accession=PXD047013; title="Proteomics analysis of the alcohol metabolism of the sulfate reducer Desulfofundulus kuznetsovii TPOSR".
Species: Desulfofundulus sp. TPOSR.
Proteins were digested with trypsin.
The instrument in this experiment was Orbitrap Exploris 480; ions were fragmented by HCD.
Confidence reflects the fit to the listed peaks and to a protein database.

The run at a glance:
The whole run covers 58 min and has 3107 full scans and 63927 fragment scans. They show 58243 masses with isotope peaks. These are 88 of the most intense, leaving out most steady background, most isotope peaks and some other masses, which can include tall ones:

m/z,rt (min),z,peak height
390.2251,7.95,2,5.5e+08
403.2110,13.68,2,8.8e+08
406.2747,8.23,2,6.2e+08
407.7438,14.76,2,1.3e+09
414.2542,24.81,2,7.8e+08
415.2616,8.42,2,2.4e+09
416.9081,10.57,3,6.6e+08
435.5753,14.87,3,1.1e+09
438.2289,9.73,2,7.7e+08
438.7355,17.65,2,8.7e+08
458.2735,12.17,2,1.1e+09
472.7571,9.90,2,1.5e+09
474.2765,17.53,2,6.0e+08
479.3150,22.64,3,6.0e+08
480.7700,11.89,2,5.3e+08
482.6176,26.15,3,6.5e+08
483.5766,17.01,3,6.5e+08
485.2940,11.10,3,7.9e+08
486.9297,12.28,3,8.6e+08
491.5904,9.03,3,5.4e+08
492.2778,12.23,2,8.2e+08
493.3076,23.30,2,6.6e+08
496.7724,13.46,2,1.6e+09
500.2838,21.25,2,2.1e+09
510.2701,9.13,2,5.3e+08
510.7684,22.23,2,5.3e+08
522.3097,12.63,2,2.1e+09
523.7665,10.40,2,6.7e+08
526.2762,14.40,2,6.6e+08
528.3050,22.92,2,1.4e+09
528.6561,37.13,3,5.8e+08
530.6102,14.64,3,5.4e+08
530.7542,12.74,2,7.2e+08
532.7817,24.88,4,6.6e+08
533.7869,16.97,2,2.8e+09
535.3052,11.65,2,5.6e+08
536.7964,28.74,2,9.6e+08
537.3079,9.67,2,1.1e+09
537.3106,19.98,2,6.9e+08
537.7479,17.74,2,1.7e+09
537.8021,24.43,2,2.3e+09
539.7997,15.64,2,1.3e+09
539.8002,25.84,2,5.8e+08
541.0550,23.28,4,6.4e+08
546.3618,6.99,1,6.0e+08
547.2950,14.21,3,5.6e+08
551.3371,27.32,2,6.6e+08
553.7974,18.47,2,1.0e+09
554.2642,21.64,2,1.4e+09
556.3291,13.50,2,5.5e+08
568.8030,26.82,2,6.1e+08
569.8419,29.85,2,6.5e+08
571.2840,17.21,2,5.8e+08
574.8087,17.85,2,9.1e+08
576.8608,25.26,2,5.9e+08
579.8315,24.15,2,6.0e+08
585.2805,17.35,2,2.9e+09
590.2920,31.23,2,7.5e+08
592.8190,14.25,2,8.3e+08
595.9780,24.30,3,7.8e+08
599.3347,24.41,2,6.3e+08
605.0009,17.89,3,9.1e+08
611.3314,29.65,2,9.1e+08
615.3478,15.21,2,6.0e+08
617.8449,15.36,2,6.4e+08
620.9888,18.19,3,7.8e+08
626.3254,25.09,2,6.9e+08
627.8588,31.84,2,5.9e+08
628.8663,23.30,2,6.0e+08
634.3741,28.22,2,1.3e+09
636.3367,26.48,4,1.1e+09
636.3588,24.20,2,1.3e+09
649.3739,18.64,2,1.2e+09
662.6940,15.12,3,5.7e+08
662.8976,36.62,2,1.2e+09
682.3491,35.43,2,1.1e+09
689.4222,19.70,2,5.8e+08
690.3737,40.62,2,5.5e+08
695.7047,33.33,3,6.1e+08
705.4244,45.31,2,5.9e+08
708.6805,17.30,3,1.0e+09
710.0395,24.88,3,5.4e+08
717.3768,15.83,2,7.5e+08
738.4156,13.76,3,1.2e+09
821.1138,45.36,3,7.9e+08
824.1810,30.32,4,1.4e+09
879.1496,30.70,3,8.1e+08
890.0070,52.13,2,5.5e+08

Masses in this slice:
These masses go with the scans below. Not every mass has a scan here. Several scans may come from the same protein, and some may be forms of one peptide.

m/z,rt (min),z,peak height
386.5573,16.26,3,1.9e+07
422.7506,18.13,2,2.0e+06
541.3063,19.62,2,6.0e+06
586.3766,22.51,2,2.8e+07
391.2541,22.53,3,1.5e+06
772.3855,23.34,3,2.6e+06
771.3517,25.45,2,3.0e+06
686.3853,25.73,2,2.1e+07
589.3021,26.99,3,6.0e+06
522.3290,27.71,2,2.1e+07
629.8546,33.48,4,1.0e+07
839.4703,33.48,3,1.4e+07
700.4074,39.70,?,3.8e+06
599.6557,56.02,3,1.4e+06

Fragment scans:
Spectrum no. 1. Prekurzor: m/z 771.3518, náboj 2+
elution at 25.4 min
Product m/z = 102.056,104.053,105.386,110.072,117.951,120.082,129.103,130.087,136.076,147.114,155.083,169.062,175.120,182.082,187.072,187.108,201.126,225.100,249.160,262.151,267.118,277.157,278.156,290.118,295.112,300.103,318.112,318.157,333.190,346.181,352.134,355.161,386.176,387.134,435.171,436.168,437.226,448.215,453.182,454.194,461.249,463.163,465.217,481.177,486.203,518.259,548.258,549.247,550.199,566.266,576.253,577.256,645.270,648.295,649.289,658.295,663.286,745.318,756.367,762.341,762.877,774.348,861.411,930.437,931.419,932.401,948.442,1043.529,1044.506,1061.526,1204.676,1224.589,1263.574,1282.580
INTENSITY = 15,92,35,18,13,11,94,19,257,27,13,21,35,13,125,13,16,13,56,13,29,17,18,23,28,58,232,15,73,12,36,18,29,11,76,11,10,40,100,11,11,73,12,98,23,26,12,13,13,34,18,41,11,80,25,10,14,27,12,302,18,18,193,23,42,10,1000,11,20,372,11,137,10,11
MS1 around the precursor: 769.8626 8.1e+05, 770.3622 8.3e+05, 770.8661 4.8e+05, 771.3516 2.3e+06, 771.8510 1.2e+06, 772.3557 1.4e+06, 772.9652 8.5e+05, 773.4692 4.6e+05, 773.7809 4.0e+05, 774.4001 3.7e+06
Likeliest peptide: EGMYISVNAEDASR - 0.99
Annotated peaks: 102.056 a1 | 104.053 M immonium | 136.076 Y immonium | 169.062 b2-H2O | 175.120 y1 | 187.072 b2 | 187.108 internal SV | 201.126 internal IS | 249.160 internal YI-CO | 262.151 y2 | 267.118 internal MY-CO | 277.157 internal YI | 290.118 a3 | 295.112 internal MY | 300.103 b3-H2O | 318.112 b3 | 333.190 y3 | 352.134 internal GMY | 448.215 y4 | 453.182 a4 | 463.163 b4-H2O | 465.217 internal GMYI | 481.177 b4 | 576.253 b5-H2O | 577.256 y5 | 648.295 y6 | 663.286 b6-H2O | 745.318 y7-NH3 | 762.341 y7 | 861.411 y8 | 930.437 y9-H2O | 931.419 y9-NH3 | 948.442 y9 | 1043.529 y10-H2O | 1044.506 y10-NH3 | 1061.526 y10 | 1224.589 y11

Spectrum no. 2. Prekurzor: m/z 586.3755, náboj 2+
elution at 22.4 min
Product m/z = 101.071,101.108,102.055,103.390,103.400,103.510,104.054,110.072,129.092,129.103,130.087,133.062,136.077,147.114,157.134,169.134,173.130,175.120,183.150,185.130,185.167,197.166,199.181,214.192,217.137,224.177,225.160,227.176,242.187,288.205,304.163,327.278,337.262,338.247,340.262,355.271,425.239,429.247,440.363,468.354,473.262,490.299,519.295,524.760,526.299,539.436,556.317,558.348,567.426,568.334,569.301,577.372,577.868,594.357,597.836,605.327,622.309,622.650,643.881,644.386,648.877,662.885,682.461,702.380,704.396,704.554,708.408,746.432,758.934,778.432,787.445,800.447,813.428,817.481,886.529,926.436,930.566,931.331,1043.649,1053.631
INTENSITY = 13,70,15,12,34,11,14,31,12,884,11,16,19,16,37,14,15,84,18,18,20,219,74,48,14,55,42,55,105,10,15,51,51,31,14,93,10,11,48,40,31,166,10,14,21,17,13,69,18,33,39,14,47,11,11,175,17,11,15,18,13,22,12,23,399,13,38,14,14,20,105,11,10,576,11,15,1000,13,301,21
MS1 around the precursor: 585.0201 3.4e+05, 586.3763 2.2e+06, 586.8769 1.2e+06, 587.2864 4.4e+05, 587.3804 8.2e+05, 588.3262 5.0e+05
Likeliest peptide: KIIIVDTTLR - 0.99
Annotated peaks: 101.108 a1 | 175.120 y1 | 199.181 internal II-CO | 214.192 a2 | 224.177 b2-H2O | 225.160 b2-NH3 | 227.176 internal II | 242.187 b2 | 288.205 y2 | 327.278 a3 | 337.262 b3-H2O | 338.247 b3-NH3 | 340.262 internal III | 355.271 b3 | 440.363 a4 | 468.354 b4 | 490.299 y4 | 567.426 b5 | 577.372 prec-H2O^2 | 577.868 prec-NH3^2 | 605.327 y5 | 704.396 y6 | 800.447 y7-NH3 | 817.481 y7 | 930.566 y8 | 1043.649 y9

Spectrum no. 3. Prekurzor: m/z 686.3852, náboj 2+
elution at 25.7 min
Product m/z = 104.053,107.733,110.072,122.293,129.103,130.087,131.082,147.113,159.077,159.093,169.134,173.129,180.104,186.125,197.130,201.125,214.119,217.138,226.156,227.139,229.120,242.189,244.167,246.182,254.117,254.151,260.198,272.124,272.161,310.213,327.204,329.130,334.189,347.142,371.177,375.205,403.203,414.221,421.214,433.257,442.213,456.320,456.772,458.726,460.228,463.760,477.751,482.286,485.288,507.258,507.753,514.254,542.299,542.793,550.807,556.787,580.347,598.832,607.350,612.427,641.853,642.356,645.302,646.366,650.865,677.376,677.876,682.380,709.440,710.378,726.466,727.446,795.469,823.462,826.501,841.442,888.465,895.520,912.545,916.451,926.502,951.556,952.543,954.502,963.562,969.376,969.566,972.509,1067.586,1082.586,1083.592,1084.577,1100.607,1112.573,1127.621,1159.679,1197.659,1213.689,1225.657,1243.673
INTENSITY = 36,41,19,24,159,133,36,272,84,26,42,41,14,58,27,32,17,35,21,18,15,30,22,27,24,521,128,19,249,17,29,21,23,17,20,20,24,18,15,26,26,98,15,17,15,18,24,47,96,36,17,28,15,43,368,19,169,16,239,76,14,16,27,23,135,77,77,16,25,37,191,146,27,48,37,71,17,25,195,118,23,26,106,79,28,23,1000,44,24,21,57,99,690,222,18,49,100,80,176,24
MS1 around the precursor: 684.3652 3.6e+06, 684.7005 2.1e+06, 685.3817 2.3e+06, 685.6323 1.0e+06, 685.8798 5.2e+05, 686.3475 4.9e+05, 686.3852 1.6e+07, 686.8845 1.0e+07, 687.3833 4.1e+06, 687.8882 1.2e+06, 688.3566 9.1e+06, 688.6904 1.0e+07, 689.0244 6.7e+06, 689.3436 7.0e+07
Likeliest peptide: ASIMGWNRPVIK - 0.99
Annotated peaks: 104.053 M immonium | 129.103 y1-H2O | 130.087 y1-NH3 | 131.082 a2 | 147.113 y1 | 159.077 b2 | 159.093 W immonium | 169.134 internal PV-CO | 173.129 internal SI-CO | 197.130 internal PV | 201.125 internal SI | 242.189 y2-H2O | 244.167 a3 | 254.151 b3-H2O | 260.198 y2 | 272.161 b3 | 310.213 internal PVI | 375.205 a4 | 403.203 b4 | 442.213 b5-H2O | 456.320 y4 | 456.772 y7^2 | 458.726 b8^2 | 460.228 b5 | 485.288 y8^2 | 507.258 b9^2 | 514.254 internal GWNR | 542.299 y9-NH3^2 | 550.807 y9^2 | 556.787 b10^2 | 598.832 y10-NH3^2 | 607.350 y10^2 | 612.427 y5 | 642.356 y11-NH3^2 | 650.865 y11^2 | 677.376 prec-H2O^2 | 677.876 prec-NH3^2 | 709.440 y6-NH3 | 726.466 y6 | 895.520 y7-NH3 | 912.545 y7 | 916.451 b8 | 952.543 y8-NH3 | 969.566 y8 | 1084.577 a10 | 1100.607 y9 | 1112.573 b10 | 1197.659 a11 | 1213.689 y10 | 1225.657 b11

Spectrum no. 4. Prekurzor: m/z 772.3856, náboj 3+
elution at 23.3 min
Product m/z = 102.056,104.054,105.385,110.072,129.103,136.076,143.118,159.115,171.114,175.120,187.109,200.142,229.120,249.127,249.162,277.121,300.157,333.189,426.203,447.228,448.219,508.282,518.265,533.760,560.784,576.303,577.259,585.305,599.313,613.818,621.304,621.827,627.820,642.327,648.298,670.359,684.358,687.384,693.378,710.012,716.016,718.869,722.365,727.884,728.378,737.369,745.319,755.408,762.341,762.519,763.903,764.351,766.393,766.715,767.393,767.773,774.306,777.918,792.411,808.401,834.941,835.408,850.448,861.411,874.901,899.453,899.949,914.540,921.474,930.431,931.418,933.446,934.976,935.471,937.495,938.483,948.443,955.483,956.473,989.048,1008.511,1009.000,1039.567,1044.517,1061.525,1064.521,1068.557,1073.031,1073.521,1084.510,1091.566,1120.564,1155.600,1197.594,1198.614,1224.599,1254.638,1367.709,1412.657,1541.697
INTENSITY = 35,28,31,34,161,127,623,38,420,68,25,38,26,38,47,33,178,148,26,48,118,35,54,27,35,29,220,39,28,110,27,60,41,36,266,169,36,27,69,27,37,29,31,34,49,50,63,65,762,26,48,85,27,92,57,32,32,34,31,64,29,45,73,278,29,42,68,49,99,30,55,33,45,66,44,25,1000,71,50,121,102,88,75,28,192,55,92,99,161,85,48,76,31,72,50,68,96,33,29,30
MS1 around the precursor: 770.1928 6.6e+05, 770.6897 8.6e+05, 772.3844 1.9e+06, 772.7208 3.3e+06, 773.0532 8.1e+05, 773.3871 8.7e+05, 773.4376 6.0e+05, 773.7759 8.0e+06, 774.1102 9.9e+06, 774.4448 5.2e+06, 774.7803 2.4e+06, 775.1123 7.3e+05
Against scan 1, the neutral mass is about 773.45 Da heavier. Shared peaks include that scan's y4, y5, y6, y7, y8, y9, y10 and y11. Moved by the same mass: that scan's b3 to 1091.566 (b10 here), b4 to 1254.638 (b11 here).
Likeliest peptide: AVEFAKKEGMYISVNAEDASR - 0.99
Annotated peaks: 102.056 E immonium | 104.054 M immonium | 136.076 Y immonium | 143.118 a2 | 159.115 internal SV-CO | 171.114 b2 | 175.120 y1 | 187.109 internal SV | 200.142 internal AK | 229.120 internal VE | 249.127 internal EF-CO | 277.121 internal EF | 300.157 b3 | 333.189 y3 | 447.228 b4 | 448.219 y4 | 518.265 b5 | 577.259 y5 | 627.820 b11^2 | 648.298 y6 | 684.358 b12^2 | 718.869 b13-H2O^2 | 727.884 b13^2 | 745.319 y7-NH3 | 762.341 y7 | 766.393 prec-H2O^3 | 766.715 prec-NH3^3 | 835.408 y15^2 | 861.411 y8 | 899.453 y16^2 | 899.949 y16^2 13C | 930.431 y9-H2O | 931.418 y9-NH3 | 934.976 y17^2 | 935.471 y17^2 13C | 948.443 y9 | 1008.511 y18^2 | 1044.517 y10-NH3 | 1061.525 y10 | 1064.521 y19-NH3^2 | 1073.031 y19^2 | 1091.566 b10 | 1224.599 y11 | 1254.638 b11 | 1367.709 b12 | 1412.657 y13 | 1541.697 y14

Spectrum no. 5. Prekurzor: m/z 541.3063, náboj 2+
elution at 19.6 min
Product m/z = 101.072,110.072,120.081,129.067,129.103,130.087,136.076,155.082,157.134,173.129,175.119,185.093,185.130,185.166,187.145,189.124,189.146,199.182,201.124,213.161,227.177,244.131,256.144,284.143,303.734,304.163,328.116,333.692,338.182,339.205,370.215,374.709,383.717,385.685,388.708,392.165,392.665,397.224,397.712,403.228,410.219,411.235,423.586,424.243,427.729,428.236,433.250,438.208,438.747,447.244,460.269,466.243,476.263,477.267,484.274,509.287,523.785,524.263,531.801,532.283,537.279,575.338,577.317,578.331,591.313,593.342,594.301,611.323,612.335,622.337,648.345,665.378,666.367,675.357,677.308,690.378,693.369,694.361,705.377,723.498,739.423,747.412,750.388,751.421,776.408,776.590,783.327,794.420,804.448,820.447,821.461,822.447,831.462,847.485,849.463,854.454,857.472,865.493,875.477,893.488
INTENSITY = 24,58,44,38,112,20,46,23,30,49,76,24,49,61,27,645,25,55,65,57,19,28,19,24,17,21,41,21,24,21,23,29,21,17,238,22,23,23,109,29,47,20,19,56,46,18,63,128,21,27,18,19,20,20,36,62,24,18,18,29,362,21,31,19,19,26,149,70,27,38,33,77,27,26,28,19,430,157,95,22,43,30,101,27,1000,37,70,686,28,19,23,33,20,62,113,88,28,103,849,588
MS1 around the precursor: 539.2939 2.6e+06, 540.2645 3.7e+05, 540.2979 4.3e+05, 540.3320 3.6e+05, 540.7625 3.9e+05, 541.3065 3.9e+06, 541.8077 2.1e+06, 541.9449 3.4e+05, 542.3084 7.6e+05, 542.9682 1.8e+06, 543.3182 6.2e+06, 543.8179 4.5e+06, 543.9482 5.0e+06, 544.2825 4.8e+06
Likeliest peptide: AGATHVGVTVIG - 0.99
Annotated peaks: 101.072 a2 | 110.072 H immonium | 129.067 b2 | 173.129 internal VT-CO | 185.166 internal VI-CO | 189.124 y2 | 201.124 internal VT | 213.161 internal VI | 338.182 b8-H2O^2 | 388.708 b9-H2O^2 | 397.712 b9^2 | 410.219 a5 | 438.208 b5 | 447.244 b10^2 | 509.287 a6 | 537.279 b6 | 594.301 b7 | 665.378 a8 | 675.357 b8-H2O | 693.369 b8 | 776.408 b9-H2O | 794.420 b9 | 865.493 a10 | 875.477 b10-H2O | 893.488 b10

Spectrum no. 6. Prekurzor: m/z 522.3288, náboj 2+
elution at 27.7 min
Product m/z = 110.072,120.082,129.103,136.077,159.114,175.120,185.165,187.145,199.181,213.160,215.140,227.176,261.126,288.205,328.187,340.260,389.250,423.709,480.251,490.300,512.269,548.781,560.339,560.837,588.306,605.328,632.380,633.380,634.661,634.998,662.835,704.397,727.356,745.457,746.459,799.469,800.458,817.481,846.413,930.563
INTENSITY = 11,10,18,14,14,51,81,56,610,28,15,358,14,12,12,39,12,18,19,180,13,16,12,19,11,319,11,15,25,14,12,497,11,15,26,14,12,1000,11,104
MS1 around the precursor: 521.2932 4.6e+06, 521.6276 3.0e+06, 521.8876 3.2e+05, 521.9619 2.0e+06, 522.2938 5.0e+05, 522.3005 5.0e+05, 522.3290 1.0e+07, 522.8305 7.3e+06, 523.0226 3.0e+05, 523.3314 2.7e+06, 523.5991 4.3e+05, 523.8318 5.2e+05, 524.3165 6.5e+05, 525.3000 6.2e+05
Relative to scan 2, this peptide measures about 128.09 Da lighter. The peaks in common include scan 2's y1, y2, y4, y5, y6, y7 and y8. Shifted by that mass: scan 2's b3 to 227.176 (b2 here), b4 to 340.260 (b3 here).
Likeliest peptide: IIIVDTTLR - 0.99
Annotated peaks: 175.120 y1 | 185.165 internal IV-CO | 187.145 internal TL-CO | 199.181 a2 | 213.160 internal IV | 215.140 internal TL | 227.176 b2 | 288.205 y2 | 328.187 internal IVD | 340.260 b3 | 389.250 y3 | 490.300 y4 | 588.306 y5-NH3 | 605.328 y5 | 704.397 y6 | 799.469 y7-H2O | 800.458 y7-NH3 | 817.481 y7 | 930.563 y8

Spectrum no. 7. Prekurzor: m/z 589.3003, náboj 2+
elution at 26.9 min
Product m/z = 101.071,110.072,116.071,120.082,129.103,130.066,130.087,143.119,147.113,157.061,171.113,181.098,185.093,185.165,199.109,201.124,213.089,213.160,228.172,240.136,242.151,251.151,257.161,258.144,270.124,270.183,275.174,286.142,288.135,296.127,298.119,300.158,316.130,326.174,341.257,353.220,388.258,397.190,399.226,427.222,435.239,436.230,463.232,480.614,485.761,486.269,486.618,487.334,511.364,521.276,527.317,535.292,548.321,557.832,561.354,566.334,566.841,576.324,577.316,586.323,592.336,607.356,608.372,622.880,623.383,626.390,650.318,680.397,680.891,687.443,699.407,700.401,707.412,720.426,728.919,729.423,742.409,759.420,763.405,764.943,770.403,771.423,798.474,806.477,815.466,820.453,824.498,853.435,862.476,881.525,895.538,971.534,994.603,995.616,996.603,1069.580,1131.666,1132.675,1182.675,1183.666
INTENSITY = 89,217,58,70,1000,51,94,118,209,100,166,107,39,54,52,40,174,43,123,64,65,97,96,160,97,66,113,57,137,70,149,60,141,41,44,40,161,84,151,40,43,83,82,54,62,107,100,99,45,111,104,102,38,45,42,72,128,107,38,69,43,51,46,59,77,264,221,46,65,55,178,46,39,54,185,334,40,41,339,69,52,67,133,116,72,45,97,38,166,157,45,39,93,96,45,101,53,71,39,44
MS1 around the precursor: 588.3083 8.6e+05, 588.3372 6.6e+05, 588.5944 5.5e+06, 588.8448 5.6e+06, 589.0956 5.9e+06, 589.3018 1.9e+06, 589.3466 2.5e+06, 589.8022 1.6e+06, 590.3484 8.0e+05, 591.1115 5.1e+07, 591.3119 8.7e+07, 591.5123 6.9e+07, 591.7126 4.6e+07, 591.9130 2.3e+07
Likeliest peptide: EWVLEQM(ox)VK - 0.99
Annotated peaks: 101.071 Q immonium | 129.103 y1-H2O | 130.087 y1-NH3 | 147.113 y1 | 288.135 a2 | 298.119 b2-H2O | 316.130 b2 | 397.190 b3-H2O | 521.276 y4 | 586.323 y5-CH4SO | 650.318 y5 | 699.407 y6-CH4SO | 763.405 y6 | 798.474 y7-CH4SO | 862.476 y7
Further peaks fit a co-eluting peptide: VKLGLDPTAPDIHLGHTVVLQK [z=4] - 228.172 b2 | 275.174 y2 | 341.257 b3 | 388.258 y3 | 511.364 b5 | 626.390 b6 | 687.443 y6 | 824.498 y7 | 881.525 y8 | 994.603 y9 | 1131.666 y10

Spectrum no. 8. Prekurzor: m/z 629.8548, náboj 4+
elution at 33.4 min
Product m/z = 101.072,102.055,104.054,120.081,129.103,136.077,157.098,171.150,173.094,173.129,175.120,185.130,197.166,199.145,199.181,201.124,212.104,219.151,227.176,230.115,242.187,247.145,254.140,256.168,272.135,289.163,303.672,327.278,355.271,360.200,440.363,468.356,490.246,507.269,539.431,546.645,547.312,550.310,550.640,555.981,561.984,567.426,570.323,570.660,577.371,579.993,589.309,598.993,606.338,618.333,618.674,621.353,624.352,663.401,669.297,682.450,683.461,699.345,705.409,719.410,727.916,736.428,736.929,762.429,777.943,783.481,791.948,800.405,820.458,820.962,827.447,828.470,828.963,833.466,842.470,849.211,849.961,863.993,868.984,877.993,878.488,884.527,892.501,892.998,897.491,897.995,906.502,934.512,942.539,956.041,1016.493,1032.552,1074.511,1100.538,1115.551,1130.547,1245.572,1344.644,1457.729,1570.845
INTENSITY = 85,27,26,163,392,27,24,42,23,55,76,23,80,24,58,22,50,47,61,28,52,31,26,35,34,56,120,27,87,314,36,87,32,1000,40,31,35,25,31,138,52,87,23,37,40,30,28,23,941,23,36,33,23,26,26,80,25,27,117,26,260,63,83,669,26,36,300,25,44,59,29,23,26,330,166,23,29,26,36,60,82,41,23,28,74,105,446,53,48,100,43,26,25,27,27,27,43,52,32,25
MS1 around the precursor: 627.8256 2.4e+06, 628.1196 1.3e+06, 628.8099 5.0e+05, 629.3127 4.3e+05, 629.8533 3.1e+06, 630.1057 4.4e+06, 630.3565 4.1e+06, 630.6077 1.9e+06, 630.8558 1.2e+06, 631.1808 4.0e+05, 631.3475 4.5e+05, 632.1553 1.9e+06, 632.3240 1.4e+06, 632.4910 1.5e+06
Against scan 2, this peptide measures about 1344.65 Da heavier. The peaks in common include scan 2's b2, b3, b4, b5 and y1.
Likeliest peptide: KIIIVDTTLRDGEQTAGVVFANR - 0.99
Annotated peaks: 101.072 Q immonium | 102.055 E immonium | 120.081 F immonium | 129.103 internal GV-CO | 157.098 internal GV | 171.150 internal VV-CO | 173.094 internal TA | 175.120 y1 | 199.145 internal VV | 199.181 internal II-CO | 212.104 internal QT-H2O | 219.151 internal VF-CO | 227.176 internal II | 230.115 internal QT | 242.187 b2 | 247.145 internal VF | 254.140 y4^2 | 256.168 internal GVV | 272.135 y2-NH3 | 289.163 y2 | 303.672 y5^2 | 327.278 a3 | 355.271 b3 | 360.200 y3 | 440.363 a4 | 468.356 b4 | 490.246 y4-NH3 | 507.269 y4 | 539.431 a5 | 561.984 b15^3 | 567.426 b5 | 577.371 b10^2 | 589.309 y5-NH3 | 606.338 y5 | 663.401 b12^2 | 682.450 b6 | 705.409 y6 | 719.410 b13-NH3^2 | 727.916 b13^2 | 762.429 y7 | 791.948 b14^2 | 833.466 y8 | 842.470 b15^2 | 868.984 b16-H2O^2 | 877.993 b16^2 | 878.488 b16^2 13C | 897.491 b17-H2O^2 | 897.995 b17-NH3^2 | 906.502 b17^2 | 934.512 y9 | 956.041 b18^2

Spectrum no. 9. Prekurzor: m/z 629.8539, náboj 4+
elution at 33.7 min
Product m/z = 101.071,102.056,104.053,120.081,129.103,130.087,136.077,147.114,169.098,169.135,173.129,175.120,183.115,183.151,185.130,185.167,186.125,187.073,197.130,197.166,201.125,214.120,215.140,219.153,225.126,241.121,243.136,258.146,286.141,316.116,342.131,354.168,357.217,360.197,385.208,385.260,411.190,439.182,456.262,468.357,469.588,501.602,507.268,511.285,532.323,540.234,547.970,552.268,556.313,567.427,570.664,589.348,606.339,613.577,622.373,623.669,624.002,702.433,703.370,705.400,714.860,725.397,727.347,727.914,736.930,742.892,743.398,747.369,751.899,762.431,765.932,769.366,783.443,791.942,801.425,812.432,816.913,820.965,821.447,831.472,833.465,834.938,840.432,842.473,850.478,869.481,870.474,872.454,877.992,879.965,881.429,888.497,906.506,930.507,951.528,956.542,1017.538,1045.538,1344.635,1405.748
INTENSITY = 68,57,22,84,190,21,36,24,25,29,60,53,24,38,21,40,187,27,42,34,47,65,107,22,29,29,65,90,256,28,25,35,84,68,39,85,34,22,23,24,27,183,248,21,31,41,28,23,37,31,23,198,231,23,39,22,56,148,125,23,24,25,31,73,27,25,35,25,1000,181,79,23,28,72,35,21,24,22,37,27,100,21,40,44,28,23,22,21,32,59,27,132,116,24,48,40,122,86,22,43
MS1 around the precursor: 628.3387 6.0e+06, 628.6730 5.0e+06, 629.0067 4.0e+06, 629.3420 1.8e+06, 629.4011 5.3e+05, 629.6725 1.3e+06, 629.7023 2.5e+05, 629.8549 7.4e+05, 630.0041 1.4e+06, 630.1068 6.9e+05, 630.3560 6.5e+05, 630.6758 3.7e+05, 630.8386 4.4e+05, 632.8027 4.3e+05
Same precursor as scan 8 and at about the same time. Recurring here: that scan's b17^2, y1, y3, y4, y5, y6, y7 and y8.
Likeliest peptide: KIIIVDTTLRDGEQTAGVVFANR - 0.99
Annotated peaks: 101.071 Q immonium | 102.056 E immonium | 120.081 F immonium | 169.135 b3-H2O^2 | 175.120 y1 | 360.197 y3 | 468.357 b4 | 507.268 y4 | 567.427 b5 | 606.339 y5 | 705.400 y6 | 727.914 b13^2 | 762.431 y7 | 783.443 b14-NH3^2 | 791.942 b14^2 | 833.465 y8 | 842.473 b15^2 | 869.481 b16-NH3^2 | 877.992 b16^2 | 906.506 b17^2 | 1045.538 y10-NH3

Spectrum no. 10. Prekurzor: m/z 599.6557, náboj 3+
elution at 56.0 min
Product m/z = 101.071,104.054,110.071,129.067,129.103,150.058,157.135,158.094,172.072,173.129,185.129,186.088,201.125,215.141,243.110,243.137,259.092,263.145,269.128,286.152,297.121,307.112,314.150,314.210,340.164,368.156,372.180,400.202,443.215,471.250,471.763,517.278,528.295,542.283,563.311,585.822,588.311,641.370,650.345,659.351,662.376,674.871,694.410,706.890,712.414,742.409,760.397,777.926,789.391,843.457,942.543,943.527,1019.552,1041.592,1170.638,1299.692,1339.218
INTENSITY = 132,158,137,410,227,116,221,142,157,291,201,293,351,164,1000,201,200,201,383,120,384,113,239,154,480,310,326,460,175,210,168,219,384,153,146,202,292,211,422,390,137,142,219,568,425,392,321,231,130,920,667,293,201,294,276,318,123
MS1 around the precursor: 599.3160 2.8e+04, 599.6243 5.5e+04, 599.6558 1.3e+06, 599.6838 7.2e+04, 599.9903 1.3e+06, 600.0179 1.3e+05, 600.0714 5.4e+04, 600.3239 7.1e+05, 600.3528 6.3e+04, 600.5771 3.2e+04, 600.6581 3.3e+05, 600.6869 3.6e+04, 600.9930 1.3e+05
Likeliest peptide: AGNAALEEVVMALKHLM - 0.99
Annotated peaks: 101.071 a2 | 104.054 M immonium | 110.071 H immonium | 129.067 b2 | 150.058 y1 | 157.135 internal AL-CO | 158.094 internal NA-CO | 172.072 internal GN | 185.129 internal AL | 186.088 internal NA | 215.141 internal LE-CO | 243.110 b3 | 243.137 internal LE | 259.092 internal EE | 263.145 y2 | 286.152 a4 | 297.121 b4-NH3 | 314.150 b4 | 368.156 b5-NH3 | 372.180 internal LEE | 400.202 y3 | 443.215 internal ALEE | 471.763 y8^2 | 528.295 y4 | 585.822 y10^2 | 641.370 y5 | 650.345 y11^2 | 706.890 y12^2 | 712.414 y6 | 742.409 y13^2 | 777.926 y14^2 | 843.457 y7 | 942.543 y8 | 1041.592 y9 | 1170.638 y10 | 1299.692 y11

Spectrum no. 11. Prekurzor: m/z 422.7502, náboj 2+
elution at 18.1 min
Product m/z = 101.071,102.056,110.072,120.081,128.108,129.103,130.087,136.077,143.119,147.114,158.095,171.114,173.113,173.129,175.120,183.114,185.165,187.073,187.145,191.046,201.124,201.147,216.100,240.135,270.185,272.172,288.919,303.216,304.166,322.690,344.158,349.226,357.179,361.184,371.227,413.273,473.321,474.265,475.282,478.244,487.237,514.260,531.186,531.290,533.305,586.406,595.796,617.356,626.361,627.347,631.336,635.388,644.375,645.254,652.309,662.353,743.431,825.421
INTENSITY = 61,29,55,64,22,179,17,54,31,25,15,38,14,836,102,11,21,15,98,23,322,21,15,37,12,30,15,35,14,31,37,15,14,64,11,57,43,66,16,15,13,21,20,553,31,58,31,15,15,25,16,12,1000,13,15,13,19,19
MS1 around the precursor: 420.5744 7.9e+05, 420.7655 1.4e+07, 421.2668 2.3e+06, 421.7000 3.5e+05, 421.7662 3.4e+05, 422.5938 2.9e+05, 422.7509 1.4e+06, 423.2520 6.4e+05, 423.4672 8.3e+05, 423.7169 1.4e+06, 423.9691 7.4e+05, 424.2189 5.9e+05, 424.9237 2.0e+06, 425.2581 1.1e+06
Likeliest peptide: TVIGLGER - 0.99
Annotated peaks: 102.056 E immonium | 143.119 internal IG-CO | 158.095 y1-NH3 | 171.114 internal IG | 173.129 a2 | 175.120 y1 | 183.114 b2-H2O | 187.073 internal GE | 201.124 b2 | 304.166 y2 | 322.690 y6^2 | 344.158 y3-NH3 | 357.179 internal GLGE | 361.184 y3 | 371.227 b4 | 474.265 y4 | 514.260 y5-NH3 | 531.290 y5 | 626.361 y6-H2O | 627.347 y6-NH3 | 644.375 y6 | 743.431 y7

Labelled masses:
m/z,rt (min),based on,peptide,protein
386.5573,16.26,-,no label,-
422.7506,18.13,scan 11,TVIGLGER,Homocitrate synthase NifV (A0A1M6IT90)
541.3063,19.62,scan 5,AGATHVGVTVIG,Homocitrate synthase NifV (A0A1M6IT90)
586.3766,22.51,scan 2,KIIIVDTTLR,a variant or close relative of Homocitrate synthase NifV (A0A1M6IT90)
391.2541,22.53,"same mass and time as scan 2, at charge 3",KIIIVDTTLR,a variant or close relative of Homocitrate synthase NifV (A0A1M6IT90)
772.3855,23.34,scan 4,AVEFAKKEGMYISVNAEDASR,Homocitrate synthase NifV (A0A1M6IT90)
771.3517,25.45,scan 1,EGMYISVNAEDASR,Homocitrate synthase NifV (A0A1M6IT90)
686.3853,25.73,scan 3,ASIMGWNRPVIK,Homocitrate synthase NifV (A0A1M6IT90)
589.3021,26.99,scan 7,EWVLEQM(ox)VK,Homocitrate synthase NifV (A0A1M6IT90)
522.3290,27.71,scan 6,IIIVDTTLR,Homocitrate synthase NifV (A0A1M6IT90)
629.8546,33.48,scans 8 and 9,KIIIVDTTLRDGEQTAGVVFANR,a variant or close relative of Homocitrate synthase NifV (A0A1M6IT90)
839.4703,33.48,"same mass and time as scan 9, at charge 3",KIIIVDTTLRDGEQTAGVVFANR,a variant or close relative of Homocitrate synthase NifV (A0A1M6IT90)
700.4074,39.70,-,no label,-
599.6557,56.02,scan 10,AGNAALEEVVMALKHLM,Homocitrate synthase NifV (A0A1M6IT90)

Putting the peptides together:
- Scans 1, 2, 3, 4, 5, 6, 7, 8, 9, 10 and 11: 10 peptides of Homocitrate synthase NifV (SAMN02745219_02409, A0A1M6IT90, Desulfofundulus thermosubterraneus) or of its close relatives.